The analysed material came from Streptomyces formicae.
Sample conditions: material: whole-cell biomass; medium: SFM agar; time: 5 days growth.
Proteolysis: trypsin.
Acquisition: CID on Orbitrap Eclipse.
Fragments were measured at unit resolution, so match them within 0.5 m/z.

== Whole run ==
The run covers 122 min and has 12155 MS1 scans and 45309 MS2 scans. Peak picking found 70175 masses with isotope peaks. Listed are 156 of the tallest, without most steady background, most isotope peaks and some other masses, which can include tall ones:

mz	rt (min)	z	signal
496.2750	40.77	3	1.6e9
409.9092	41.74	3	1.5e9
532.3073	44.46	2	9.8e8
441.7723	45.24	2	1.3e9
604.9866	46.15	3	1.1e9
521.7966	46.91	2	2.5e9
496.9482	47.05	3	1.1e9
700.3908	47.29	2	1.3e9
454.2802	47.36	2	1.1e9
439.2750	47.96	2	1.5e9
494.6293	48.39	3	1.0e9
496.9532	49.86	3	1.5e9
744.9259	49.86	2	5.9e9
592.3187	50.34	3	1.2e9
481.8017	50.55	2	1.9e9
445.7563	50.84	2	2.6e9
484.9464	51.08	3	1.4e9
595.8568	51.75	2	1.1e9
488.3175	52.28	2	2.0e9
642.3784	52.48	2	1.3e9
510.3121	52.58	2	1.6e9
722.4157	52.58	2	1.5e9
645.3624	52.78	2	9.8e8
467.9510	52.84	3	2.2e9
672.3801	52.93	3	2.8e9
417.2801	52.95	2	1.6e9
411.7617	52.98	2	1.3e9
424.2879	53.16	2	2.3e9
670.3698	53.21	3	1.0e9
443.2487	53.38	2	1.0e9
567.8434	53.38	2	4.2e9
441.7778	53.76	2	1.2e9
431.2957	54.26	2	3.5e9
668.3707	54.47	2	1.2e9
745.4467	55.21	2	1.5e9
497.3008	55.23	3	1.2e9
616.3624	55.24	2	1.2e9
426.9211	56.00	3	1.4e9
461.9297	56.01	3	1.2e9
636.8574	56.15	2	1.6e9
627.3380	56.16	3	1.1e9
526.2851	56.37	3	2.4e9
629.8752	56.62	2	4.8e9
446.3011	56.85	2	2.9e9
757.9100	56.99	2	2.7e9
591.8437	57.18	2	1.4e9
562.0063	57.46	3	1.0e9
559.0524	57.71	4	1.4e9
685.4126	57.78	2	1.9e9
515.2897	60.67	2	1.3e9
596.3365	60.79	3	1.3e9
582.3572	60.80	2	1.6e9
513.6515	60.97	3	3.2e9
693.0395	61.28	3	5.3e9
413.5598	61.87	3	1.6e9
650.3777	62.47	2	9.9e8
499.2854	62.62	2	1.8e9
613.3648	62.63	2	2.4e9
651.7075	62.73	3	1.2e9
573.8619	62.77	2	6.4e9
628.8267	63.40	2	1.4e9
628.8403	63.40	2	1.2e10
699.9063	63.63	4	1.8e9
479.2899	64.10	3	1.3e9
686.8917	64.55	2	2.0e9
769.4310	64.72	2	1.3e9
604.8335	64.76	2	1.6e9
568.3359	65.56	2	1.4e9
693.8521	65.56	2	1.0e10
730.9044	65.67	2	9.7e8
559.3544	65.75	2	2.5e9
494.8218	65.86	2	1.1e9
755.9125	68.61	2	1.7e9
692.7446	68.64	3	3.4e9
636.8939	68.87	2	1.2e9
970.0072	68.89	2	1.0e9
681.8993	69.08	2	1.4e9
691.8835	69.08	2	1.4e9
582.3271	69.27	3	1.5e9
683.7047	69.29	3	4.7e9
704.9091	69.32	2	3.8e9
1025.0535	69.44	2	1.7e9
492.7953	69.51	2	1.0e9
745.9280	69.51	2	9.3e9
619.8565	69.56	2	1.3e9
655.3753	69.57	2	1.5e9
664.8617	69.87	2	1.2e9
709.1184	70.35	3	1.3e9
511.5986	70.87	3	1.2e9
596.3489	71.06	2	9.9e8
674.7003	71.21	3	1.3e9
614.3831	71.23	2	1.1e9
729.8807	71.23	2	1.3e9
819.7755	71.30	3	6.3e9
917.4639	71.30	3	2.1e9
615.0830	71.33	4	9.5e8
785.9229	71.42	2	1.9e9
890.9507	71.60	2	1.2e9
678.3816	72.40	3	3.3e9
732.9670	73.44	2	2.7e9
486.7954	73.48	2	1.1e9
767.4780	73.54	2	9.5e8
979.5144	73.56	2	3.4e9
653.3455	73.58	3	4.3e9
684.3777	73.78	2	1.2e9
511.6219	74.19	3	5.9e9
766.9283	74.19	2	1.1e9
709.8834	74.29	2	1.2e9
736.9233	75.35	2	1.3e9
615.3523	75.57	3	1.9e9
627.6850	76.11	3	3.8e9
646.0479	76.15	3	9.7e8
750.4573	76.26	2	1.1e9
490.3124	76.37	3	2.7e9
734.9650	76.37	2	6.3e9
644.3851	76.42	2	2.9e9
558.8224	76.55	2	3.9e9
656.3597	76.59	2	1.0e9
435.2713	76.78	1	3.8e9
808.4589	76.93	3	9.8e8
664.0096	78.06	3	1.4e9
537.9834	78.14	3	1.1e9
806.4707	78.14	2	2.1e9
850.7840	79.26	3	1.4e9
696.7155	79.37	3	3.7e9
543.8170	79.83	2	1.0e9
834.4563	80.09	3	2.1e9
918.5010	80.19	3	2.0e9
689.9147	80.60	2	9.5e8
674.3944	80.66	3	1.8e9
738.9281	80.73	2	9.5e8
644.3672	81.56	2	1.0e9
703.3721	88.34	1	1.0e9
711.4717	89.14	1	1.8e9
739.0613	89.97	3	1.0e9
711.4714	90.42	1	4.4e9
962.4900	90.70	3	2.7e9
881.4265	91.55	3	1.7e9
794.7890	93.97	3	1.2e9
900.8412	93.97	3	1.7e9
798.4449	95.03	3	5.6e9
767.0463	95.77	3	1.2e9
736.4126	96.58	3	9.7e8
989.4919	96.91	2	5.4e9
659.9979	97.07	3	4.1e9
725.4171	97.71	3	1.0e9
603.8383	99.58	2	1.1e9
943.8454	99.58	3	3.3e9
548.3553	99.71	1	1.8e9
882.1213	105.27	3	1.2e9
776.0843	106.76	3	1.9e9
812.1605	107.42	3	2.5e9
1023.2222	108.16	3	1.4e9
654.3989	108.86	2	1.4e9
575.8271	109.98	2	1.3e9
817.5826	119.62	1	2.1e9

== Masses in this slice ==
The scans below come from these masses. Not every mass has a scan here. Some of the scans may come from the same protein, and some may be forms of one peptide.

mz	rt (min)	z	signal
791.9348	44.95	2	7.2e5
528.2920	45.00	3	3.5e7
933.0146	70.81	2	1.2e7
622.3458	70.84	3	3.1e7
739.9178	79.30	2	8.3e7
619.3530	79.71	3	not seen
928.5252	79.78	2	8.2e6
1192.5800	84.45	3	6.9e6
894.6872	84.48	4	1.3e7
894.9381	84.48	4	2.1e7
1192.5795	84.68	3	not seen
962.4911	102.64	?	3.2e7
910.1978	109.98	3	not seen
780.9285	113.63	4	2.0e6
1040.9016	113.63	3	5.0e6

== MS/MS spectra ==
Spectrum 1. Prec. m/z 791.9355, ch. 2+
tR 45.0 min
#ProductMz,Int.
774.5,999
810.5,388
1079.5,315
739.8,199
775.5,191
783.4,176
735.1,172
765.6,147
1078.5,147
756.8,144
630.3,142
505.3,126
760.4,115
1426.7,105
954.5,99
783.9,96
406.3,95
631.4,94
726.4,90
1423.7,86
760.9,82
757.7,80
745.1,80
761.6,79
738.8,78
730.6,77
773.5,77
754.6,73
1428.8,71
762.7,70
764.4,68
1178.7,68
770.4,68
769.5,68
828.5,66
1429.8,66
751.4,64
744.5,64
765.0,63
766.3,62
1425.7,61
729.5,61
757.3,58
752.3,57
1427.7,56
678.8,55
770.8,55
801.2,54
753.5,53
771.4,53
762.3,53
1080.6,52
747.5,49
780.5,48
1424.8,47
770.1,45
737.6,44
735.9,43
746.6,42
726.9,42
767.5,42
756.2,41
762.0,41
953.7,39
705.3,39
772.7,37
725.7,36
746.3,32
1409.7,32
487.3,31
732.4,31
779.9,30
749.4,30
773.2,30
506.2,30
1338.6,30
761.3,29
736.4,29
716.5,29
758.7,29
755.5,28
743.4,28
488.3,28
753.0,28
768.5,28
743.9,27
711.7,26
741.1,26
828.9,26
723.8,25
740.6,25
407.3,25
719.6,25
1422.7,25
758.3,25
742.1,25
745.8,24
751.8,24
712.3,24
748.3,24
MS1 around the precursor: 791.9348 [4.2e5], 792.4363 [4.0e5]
Best hit: [+304.2071]-TVPHVDAAANAGR
Estimated probability: 0.90
Other candidates: none found
Fragment matches: b1 at 406.3, b1 13C at 407.3, b2-H2O at 487.3, b2 at 505.3, b2 13C at 506.2, y7 at 630.3, prec-NH3++ at 783.9, a5 at 810.5, y11 at 1078.5

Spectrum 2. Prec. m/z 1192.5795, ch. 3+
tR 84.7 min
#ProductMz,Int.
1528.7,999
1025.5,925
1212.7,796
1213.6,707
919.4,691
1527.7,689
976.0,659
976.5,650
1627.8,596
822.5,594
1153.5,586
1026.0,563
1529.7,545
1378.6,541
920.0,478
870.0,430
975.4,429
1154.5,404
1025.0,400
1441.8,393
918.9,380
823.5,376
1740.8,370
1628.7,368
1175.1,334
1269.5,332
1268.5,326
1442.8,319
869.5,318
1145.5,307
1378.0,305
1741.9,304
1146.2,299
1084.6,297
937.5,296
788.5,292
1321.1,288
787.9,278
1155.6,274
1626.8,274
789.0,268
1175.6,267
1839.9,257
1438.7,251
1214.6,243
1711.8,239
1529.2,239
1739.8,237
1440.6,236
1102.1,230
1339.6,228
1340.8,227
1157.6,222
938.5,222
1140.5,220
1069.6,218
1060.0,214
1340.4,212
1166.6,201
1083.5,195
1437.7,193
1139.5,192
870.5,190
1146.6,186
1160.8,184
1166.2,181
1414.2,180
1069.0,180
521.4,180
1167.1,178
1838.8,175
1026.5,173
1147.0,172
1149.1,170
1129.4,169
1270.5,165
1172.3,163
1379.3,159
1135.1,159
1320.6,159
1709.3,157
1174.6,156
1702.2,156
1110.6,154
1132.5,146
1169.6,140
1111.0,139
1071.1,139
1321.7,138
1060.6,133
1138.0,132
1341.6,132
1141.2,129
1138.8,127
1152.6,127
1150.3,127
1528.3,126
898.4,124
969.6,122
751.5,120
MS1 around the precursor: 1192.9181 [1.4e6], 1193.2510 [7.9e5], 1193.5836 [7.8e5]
Best hit: [+304.2071]-TDITYANEPGAHYVLVSTADTDDAGPFQFR
Estimated probability: 0.99
Other candidates: none found
Fragment matches: b2 at 521.4, y6 at 751.5, b12++ at 787.9, y7 at 822.5, y7 13C at 823.5, b13++ at 869.5, b5 at 898.4, b14++ at 918.9, y17++ at 920.0, y8 at 937.5, y8 13C at 938.5, b6 at 969.6, b15++ at 976.0, b16++ at 1025.5, b17++ at 1069.0, b7 at 1083.5, y10 at 1153.5, y10 13C at 1154.5, b8 at 1212.7, b8 13C at 1213.6, y11 at 1268.5, b22++ at 1320.6, y12 at 1339.6, y12 13C at 1340.4, b23++ at 1378.0, b11 at 1437.7, y13 at 1440.6, b25++ at 1441.8, y14 at 1527.7, y28++ at 1528.7, y15 at 1626.8, b28++ at 1627.8, y16 at 1739.8, y17 at 1838.8

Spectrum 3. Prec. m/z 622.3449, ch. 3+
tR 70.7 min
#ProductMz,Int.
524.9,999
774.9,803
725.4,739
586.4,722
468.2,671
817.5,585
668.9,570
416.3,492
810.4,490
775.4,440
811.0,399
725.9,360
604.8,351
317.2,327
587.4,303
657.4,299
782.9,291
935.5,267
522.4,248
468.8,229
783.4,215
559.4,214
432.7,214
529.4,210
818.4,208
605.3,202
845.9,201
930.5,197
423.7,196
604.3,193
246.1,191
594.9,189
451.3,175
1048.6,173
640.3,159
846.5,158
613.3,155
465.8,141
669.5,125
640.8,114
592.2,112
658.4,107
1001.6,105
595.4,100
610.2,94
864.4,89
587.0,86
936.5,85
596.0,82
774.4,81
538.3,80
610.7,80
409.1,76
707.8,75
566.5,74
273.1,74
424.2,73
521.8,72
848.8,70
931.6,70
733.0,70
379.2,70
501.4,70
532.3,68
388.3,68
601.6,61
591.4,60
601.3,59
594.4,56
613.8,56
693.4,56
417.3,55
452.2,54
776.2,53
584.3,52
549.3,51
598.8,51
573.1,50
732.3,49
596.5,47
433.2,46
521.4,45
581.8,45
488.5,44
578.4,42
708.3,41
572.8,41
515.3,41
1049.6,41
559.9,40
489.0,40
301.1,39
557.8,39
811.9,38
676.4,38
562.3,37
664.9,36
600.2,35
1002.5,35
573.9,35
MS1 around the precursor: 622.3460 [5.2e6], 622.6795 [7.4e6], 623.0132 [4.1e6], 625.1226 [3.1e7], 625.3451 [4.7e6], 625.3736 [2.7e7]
Best hit: [+304.2071]-GLGSSSAAIC[+57.0215]AGIVAAR
Estimated probability: 0.99
Other candidates: none found
Fragment matches: y2 at 246.1, y3 at 317.2, y4 at 416.3, y4 13C at 417.3, y9++ at 465.8, b8++ at 468.2, y10++ at 501.4, b9++ at 524.9, y5 at 529.4, b3 at 532.3, y6 at 586.4, b10++ at 604.8, b11++ or y7-NH3 at 640.3, y7 at 657.4, y7 13C at 658.4, b12++ at 668.9, b13++ at 725.4, b14++ at 774.9, b15++ at 810.4, y8 at 817.5, y8 13C at 818.4, b16++ at 845.9, b7 at 864.4, y9 at 930.5, y9 13C at 931.6, b8 at 935.5, b8 13C at 936.5, y10 at 1001.6, y10 13C at 1002.5, b9 at 1048.6, b9 13C at 1049.6

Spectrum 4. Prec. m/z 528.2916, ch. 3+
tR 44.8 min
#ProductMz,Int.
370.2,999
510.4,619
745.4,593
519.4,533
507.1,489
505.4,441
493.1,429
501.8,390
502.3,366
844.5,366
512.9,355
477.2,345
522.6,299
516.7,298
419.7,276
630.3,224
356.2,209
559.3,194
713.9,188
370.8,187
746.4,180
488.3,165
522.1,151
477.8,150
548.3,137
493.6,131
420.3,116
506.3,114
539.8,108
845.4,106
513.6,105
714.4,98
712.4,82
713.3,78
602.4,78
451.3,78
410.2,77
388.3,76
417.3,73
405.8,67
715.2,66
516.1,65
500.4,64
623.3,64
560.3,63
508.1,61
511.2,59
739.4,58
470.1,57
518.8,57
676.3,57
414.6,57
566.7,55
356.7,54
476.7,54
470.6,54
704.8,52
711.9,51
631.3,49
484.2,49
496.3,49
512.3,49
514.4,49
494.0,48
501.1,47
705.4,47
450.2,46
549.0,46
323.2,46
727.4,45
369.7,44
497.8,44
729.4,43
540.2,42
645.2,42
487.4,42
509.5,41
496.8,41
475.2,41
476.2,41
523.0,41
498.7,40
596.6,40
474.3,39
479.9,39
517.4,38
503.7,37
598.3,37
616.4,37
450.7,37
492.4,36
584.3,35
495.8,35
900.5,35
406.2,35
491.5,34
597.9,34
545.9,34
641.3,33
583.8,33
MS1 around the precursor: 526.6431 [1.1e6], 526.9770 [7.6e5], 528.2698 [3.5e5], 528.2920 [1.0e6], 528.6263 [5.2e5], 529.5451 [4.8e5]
Best hit: [+304.2071]-TVPHVDAAANAGR
Estimated probability: 0.99
Other candidates: none found
Fragment matches: b4++ at 370.2, y4 at 417.3, b5++ at 419.7, b6++ or a2 at 477.2, y5 at 488.3, b2 at 505.4, b2 13C at 506.3, b7++ at 512.9, prec-H2O+++ at 522.6, b8++ at 548.3, y6 at 559.3, y6 13C at 560.3, b3 at 602.4, y7 at 630.3, y7 13C at 631.3, y8 at 745.4, y8 13C at 746.4, y9 at 844.5, y9 13C at 845.4

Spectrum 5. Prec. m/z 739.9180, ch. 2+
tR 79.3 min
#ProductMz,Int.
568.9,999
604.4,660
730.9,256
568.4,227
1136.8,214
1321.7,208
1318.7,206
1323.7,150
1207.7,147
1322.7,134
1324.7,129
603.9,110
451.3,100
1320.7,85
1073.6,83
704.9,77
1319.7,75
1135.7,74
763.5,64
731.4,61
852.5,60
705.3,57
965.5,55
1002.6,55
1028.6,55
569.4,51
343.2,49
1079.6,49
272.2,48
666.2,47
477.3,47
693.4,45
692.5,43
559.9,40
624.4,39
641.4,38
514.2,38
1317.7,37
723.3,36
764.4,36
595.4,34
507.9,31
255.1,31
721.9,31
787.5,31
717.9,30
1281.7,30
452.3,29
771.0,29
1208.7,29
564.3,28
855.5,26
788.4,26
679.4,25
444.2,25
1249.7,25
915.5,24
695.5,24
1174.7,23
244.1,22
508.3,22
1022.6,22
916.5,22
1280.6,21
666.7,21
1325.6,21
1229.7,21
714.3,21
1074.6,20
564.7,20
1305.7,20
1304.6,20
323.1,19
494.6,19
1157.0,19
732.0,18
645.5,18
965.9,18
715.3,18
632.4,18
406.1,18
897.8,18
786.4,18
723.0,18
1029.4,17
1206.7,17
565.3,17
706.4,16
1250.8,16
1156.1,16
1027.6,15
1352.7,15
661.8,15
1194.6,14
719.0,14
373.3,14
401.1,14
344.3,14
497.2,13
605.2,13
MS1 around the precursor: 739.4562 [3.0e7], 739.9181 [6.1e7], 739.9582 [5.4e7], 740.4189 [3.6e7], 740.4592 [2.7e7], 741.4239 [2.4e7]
Best hit: [+304.2071]-TAFDLLGGQPR
Estimated probability: 0.90
Other candidates: none found
Fragment matches: y2-NH3 at 255.1, y2 at 272.2, b2 at 477.3, y5 at 514.2, b3 at 624.4, y7-NH3 at 723.3, prec-H2O++ at 730.9, b5 at 852.5, y8 at 855.5, b6 at 965.5, y9 at 1002.6, b7 at 1022.6, y10 at 1073.6, y10 13C at 1074.6, b8 at 1079.6, b9 at 1207.7, b9 13C at 1208.7

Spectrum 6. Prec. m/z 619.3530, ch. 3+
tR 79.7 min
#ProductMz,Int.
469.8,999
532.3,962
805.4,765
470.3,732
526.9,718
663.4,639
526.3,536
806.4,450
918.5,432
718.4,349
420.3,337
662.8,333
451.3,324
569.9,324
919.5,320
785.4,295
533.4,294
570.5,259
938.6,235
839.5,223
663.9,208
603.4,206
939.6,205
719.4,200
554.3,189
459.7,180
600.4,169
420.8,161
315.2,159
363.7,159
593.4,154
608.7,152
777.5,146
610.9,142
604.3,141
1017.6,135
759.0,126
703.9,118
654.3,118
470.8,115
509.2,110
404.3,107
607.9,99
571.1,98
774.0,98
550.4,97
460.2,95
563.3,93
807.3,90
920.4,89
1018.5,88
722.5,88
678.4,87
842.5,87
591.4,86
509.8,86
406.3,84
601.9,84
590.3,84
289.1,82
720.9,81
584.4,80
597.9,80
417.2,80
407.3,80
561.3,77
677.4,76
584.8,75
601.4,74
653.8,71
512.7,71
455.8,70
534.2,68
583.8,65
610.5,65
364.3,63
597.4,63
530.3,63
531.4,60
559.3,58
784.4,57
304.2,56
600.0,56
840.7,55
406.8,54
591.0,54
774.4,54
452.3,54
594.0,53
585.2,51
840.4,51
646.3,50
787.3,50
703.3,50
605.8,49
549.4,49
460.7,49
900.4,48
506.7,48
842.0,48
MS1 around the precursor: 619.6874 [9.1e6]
Best hit: [+304.2071]-VQPPLVISDADLER
Estimated probability: 0.99
Other candidates: none found
Fragment matches: y2 at 304.2, b1 at 404.3, y3 at 417.2, y8++ at 459.7, y9++ at 509.2, b7++ at 526.3, y4 or b2 at 532.3, b8++ at 569.9, y5 at 603.4, y12++ or b10++ at 662.8, y6 at 718.4, y6 13C at 719.4, y7 at 805.4, y7 13C at 806.4, b5 at 839.5, b5 13C at 840.4, y8-H2O at 900.4, y8 at 918.5, y8 13C at 919.5, b6 at 938.6, y9 at 1017.6, y9 13C at 1018.5

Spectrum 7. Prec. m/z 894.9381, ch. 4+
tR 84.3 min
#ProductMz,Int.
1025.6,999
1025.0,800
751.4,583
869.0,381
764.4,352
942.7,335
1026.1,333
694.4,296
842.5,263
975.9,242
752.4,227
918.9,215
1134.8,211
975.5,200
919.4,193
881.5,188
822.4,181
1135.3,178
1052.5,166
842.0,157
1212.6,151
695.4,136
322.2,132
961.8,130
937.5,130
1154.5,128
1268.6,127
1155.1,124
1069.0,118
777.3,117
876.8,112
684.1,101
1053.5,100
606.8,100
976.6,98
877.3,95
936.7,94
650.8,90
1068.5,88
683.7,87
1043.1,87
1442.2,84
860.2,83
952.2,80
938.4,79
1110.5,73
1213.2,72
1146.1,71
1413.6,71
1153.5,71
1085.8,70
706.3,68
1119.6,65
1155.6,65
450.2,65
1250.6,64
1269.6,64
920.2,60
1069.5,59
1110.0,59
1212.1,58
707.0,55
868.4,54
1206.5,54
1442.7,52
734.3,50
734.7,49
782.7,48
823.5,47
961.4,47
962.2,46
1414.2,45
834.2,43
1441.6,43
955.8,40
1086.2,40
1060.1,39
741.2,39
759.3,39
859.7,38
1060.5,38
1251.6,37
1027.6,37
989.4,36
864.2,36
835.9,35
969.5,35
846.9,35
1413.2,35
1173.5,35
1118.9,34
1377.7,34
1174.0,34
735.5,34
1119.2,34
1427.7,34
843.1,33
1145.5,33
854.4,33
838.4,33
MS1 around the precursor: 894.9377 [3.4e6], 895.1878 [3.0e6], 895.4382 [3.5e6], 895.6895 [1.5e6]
Best hit: [+304.2071]-TDITYANEPGAHYVLVSTADTDDAGPFQFR via the M+1 peak
Estimated probability: 0.99
Other candidates: none found
Fragment matches: y2 at 322.2, y3 at 450.2, b8++ at 606.8, y5 at 694.4, y5 13C at 695.4, y6 at 751.4, y6 13C at 752.4, y14++ at 764.4, y7 at 822.4, y7 13C at 823.5, b14++ at 918.9, y17++ at 920.2, y8 at 937.5, y8 13C at 938.4, b6 at 969.5, b15++ at 975.5, b16++ at 1025.0, y9 at 1052.5, y9 13C at 1053.5, b17++ at 1069.0, b18++ at 1119.2, y10 at 1153.5, b19++ at 1154.5, b20++ at 1212.1, b8 at 1212.6, y11-H2O at 1250.6, y11 at 1268.6, y11 13C at 1269.6, b23++ at 1377.7

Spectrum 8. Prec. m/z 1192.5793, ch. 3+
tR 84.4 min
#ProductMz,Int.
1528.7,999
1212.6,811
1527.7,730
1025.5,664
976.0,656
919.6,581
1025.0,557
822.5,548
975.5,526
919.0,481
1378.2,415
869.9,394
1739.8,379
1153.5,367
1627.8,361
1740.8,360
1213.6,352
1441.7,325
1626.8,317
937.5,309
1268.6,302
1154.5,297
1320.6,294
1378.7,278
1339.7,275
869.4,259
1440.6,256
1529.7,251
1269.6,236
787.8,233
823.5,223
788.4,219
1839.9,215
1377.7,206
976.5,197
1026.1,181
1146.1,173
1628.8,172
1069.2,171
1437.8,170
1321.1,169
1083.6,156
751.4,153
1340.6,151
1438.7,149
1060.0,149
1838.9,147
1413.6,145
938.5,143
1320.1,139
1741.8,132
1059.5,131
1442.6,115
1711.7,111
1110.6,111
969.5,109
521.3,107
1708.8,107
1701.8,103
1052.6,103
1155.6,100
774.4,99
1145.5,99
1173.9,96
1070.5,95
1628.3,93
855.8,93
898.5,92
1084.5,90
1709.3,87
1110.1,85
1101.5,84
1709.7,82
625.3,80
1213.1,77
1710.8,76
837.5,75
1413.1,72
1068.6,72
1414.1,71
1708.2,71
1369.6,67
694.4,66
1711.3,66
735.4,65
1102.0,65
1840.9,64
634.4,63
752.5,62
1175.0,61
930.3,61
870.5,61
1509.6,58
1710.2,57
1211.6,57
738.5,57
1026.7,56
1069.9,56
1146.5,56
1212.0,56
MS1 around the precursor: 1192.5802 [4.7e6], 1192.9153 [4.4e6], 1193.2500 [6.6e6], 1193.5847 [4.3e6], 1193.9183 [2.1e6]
The same precursor as scan 2 and at about the same time. Shared peaks include scan 2's y10, y11, y12, y13, y14, y15, y16 and y17.
Best hit: [+304.2071]-TDITYANEPGAHYVLVSTADTDDAGPFQFR
Estimated probability: 0.99
Other candidates: none found
Fragment matches: b2 at 521.3, b3 at 634.4, y5 at 694.4, b4 at 735.4, y6 at 751.4, y6 13C at 752.5, b12++ at 787.8, y7 at 822.5, y7 13C at 823.5, b13++ at 869.4, b5 at 898.5, b14++ at 919.0, y8 at 937.5, y8 13C at 938.5, b6 at 969.5, b15++ at 976.0, b16++ at 1025.0, y9 at 1052.6, b17-H2O++ at 1059.5, b17++ at 1068.6, y19++ at 1069.9, b7 at 1083.6, b7 13C at 1084.5, b18-H2O++ at 1110.1, b19-NH3++ or b19-H2O++ at 1146.1, y10 at 1153.5, b20++ at 1212.0, b8 at 1212.6, y11 at 1268.6, y11 13C at 1269.6, b22++ at 1320.6, y12 at 1339.7, y12 13C at 1340.6, b23++ at 1377.7, b24++ at 1413.6, b11 at 1437.8, b11 13C at 1438.7, y13 at 1440.6, b25++ at 1441.7, y14-H2O at 1509.6, y14 at 1527.7, y15 at 1626.8, b28++ at 1627.8, b29++ at 1701.8, y16 at 1739.8, y16 13C at 1740.8, y17 at 1838.9

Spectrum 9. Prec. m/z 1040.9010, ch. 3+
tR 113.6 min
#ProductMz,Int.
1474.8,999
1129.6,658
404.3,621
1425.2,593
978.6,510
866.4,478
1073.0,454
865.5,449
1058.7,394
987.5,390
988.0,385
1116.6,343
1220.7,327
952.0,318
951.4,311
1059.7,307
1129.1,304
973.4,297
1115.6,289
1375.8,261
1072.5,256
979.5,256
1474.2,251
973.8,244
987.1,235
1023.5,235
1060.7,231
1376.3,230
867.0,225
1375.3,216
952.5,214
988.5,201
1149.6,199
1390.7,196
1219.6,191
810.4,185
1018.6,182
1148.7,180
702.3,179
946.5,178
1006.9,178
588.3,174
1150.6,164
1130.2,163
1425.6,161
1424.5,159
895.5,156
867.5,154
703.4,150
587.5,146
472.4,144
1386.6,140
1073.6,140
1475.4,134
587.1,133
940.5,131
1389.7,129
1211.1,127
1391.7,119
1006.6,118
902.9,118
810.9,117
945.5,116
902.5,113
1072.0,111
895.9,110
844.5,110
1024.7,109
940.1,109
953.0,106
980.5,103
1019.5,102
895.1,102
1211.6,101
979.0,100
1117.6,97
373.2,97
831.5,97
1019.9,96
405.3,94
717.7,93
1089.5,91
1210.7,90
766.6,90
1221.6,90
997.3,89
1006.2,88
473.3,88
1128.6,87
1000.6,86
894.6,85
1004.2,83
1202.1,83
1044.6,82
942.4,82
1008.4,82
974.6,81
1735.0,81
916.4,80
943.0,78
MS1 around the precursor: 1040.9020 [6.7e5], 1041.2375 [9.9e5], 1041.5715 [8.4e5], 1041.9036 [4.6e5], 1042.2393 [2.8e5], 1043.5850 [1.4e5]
Best hit: [+304.2071]-VPATSANLGPGYDALGLALGLYDDVVVR
Estimated probability: 0.99
Other candidates: none found
Fragment matches: y3 at 373.2, b1 at 404.3, b1 13C at 405.3, y4 at 472.4, y5 at 587.5, y6 at 702.3, b6 at 831.5, y7 at 865.5, b15++ at 866.4, b16++ at 895.1, b7 at 945.5, b17++ at 952.0, y8 at 978.6, b18++ at 987.1, b8 at 1058.7, b8 13C at 1059.7, b20++ at 1072.5, b9 at 1115.6, b21++ at 1129.1, y10 at 1148.7, y11 at 1219.6, y13 at 1389.7, b26++ at 1424.5, b27++ at 1474.2

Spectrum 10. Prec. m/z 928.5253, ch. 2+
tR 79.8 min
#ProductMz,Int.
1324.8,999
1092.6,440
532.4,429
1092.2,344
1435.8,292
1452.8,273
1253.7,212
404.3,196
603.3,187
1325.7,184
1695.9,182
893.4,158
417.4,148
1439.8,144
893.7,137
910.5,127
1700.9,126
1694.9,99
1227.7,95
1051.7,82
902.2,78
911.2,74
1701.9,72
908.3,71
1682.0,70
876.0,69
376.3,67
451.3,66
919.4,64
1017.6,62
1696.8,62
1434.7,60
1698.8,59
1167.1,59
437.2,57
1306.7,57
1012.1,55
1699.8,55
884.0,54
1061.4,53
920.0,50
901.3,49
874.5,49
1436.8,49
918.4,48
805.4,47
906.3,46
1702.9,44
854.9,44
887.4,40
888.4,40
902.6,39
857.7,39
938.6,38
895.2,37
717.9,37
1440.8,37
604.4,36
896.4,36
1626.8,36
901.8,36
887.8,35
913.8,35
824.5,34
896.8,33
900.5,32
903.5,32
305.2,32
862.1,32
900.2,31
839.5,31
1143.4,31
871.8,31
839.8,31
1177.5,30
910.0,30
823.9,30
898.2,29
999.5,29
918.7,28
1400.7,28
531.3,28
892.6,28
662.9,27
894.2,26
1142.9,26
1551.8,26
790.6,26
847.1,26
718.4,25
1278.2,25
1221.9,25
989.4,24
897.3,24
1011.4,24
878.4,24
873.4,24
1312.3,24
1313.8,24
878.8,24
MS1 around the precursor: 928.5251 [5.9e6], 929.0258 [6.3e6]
Same neutral mass as scan 6, in a different charge state and at about the same time. Recurring here: scan 6's b1, b5, b6, y3, y5, y6, y7 and y8.
Best hit: [+304.2071]-VQPPLVISDADLER
Estimated probability: 0.99
Other candidates: none found
Fragment matches: a1 at 376.3, b1 at 404.3, y3 at 417.4, b2 or y4 at 532.4, y5 at 603.3, y5 13C at 604.4, y6 at 718.4, y7 at 805.4, b5 at 839.5, y8-H2O at 900.5, a6 at 910.5, y8 at 918.4, b6 at 938.6, y9-H2O at 999.5, b7 at 1051.7, y11 at 1227.7, b9 at 1253.7, y12 at 1324.8, y12 13C at 1325.7, y13-H2O at 1434.7, y13-NH3 at 1435.8, y13-NH3 13C at 1436.8, b11 at 1439.8, b11 13C at 1440.8, y13 at 1452.8, b13 at 1682.0

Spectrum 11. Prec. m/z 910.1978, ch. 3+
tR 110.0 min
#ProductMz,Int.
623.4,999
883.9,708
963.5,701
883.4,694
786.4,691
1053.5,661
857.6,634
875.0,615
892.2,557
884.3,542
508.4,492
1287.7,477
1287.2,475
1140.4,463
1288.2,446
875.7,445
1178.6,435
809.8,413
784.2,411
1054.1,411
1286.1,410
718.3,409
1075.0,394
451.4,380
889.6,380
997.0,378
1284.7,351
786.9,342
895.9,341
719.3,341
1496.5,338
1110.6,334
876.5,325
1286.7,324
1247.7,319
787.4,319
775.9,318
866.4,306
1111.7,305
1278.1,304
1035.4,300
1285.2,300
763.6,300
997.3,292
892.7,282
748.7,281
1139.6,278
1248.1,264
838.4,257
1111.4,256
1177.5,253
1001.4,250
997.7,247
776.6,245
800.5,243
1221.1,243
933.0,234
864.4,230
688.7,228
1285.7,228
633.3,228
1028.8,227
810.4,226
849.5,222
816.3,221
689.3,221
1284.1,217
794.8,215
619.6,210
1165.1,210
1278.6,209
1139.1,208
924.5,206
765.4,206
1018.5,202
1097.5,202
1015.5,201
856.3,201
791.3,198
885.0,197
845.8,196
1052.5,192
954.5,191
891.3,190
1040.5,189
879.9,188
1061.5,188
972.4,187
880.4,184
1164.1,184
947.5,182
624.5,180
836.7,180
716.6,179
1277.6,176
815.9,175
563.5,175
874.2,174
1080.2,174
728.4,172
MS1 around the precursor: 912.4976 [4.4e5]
Best hit: no confident match

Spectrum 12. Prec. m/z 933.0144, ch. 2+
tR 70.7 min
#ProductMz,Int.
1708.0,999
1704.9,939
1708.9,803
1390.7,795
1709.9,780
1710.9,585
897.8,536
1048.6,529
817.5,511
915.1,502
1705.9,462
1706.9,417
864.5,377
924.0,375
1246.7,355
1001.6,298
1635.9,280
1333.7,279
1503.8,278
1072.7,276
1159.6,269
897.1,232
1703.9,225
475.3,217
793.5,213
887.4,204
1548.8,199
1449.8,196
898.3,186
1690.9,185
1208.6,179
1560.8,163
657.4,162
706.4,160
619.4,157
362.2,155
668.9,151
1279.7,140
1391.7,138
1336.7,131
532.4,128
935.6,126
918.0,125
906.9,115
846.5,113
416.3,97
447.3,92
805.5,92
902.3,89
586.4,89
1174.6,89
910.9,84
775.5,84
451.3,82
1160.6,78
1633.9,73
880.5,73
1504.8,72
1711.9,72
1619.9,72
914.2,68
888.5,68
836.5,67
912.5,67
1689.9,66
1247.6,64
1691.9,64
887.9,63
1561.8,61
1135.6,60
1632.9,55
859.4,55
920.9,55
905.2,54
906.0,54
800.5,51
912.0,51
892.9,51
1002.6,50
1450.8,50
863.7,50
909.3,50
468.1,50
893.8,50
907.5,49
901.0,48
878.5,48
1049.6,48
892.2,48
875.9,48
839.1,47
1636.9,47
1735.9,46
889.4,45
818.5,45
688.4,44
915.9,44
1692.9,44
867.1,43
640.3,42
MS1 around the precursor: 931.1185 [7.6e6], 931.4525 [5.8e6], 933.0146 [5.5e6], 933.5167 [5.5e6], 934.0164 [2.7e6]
The same neutral mass as scan 3, in a different charge state and at about the same time. The peaks in common include that scan's b7, b8, b9, y4, y6, y7, y8 and y10.
Best hit: [+304.2071]-GLGSSSAAIC[+57.0215]AGIVAAR
Estimated probability: 0.99
Other candidates: none found
Fragment matches: b1 at 362.2, y4 at 416.3, a2 at 447.3, b2 at 475.3, b3 at 532.4, y6 at 586.4, b4 at 619.4, y7 at 657.4, b5-H2O at 688.4, b5 at 706.4, b6-H2O at 775.5, b6 at 793.5, y8-NH3 at 800.5, y8 at 817.5, y8 13C at 818.5, a7 at 836.5, b7-H2O at 846.5, b7 at 864.5, y9-H2O at 912.5, prec-H2O++ at 924.0, b8 at 935.6, y10 at 1001.6, y10 13C at 1002.6, b9 at 1048.6, b9 13C at 1049.6, y11 at 1072.7, y12 at 1159.6, y12 13C at 1160.6, b10 at 1208.6, y13 at 1246.7, y13 13C at 1247.6, b11 at 1279.7, y14 at 1333.7, b12 at 1336.7, y15 at 1390.7, y15 13C at 1391.7, b13 at 1449.8, b13 13C at 1450.8, y16 at 1503.8, y16 13C at 1504.8, b14 at 1548.8, b15 at 1619.9, b16 at 1690.9, b16 13C at 1691.9

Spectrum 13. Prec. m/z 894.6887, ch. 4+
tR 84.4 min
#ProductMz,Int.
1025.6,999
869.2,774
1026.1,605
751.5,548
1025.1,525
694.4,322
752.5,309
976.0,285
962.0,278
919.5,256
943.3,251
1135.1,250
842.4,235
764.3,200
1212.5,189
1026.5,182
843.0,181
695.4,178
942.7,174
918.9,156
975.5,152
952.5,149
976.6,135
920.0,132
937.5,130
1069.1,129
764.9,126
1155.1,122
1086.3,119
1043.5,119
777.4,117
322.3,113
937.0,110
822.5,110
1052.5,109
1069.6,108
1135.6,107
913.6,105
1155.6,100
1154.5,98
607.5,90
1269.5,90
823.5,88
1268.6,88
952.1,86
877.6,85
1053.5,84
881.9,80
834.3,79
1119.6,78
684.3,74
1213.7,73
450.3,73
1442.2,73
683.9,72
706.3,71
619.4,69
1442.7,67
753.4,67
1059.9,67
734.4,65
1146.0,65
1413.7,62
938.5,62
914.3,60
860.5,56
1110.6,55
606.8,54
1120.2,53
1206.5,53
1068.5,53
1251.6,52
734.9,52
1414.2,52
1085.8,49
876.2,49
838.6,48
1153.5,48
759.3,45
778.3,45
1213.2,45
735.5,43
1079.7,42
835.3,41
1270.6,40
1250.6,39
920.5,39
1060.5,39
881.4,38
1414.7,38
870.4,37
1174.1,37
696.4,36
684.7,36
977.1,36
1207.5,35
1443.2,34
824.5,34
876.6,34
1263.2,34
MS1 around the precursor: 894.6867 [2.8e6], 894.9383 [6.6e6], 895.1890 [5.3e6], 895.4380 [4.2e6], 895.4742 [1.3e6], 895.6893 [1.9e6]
The same neutral mass as scan 2, in a different charge state and at about the same time. Recurring here: that scan's b14++, b15++, b16++, y6, y7, y8, y10 and y11.
Best hit: [+304.2071]-TDITYANEPGAHYVLVSTADTDDAGPFQFR
Estimated probability: 0.98
Other candidates: none found
Fragment matches: y2 at 322.3, y3 at 450.3, y5 at 694.4, y5 13C at 695.4, y6-NH3 at 734.4, y6 at 751.5, y6 13C at 752.5, y7 at 822.5, b14++ at 918.9, y8 at 937.5, y8 13C at 938.5, b15++ at 975.5, b16++ at 1025.1, y9 at 1052.5, y9 13C at 1053.5, y10-H2O at 1135.6, y10 at 1153.5, b19++ at 1154.5, b8 or b20++ at 1212.5, y11-H2O at 1250.6, y11-NH3 at 1251.6, y11 at 1268.6

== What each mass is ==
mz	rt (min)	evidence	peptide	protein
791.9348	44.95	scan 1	[+304.2071]-TVPHVDAAANAGR	thrB
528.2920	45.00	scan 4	[+304.2071]-TVPHVDAAANAGR	thrB
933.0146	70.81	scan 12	[+304.2071]-GLGSSSAAIC[+57.0215]AGIVAAR	thrB
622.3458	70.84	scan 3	[+304.2071]-GLGSSSAAIC[+57.0215]AGIVAAR	thrB
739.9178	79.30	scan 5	[+304.2071]-TAFDLLGGQPR	thrB
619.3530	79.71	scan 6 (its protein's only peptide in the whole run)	[+304.2071]-VQPPLVISDADLER	Acetylornithine aminotransferase (A0A291Q1E7) (rests on one peptide)
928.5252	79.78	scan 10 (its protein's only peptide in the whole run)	[+304.2071]-VQPPLVISDADLER	Acetylornithine aminotransferase (A0A291Q1E7) (rests on one peptide)
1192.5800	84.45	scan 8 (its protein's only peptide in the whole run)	[+304.2071]-TDITYANEPGAHYVLVSTADTDDAGPFQFR	CysO-cysteine peptidase (A0A291Q8M8) (rests on one peptide)
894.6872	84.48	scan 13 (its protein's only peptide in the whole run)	[+304.2071]-TDITYANEPGAHYVLVSTADTDDAGPFQFR	CysO-cysteine peptidase (A0A291Q8M8) (rests on one peptide)
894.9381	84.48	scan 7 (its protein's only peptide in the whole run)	[+304.2071]-TDITYANEPGAHYVLVSTADTDDAGPFQFR via the M+1 peak	CysO-cysteine peptidase (A0A291Q8M8) (rests on one peptide)
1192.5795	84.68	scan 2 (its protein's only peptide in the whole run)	[+304.2071]-TDITYANEPGAHYVLVSTADTDDAGPFQFR	CysO-cysteine peptidase (A0A291Q8M8) (rests on one peptide)
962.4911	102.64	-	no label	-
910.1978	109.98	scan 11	no label	-
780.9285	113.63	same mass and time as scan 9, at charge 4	[+304.2071]-VPATSANLGPGYDALGLALGLYDDVVVR	thrB
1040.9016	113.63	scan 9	[+304.2071]-VPATSANLGPGYDALGLALGLYDDVVVR	thrB

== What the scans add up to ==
- Scans 1, 3, 4, 5, 9 and 12: 4 peptides of Homoserine kinase (thrB, A0A291QFV4). These scans cover residues 15-42, 74-84, 99-115 and 196-208 of its 305 residues.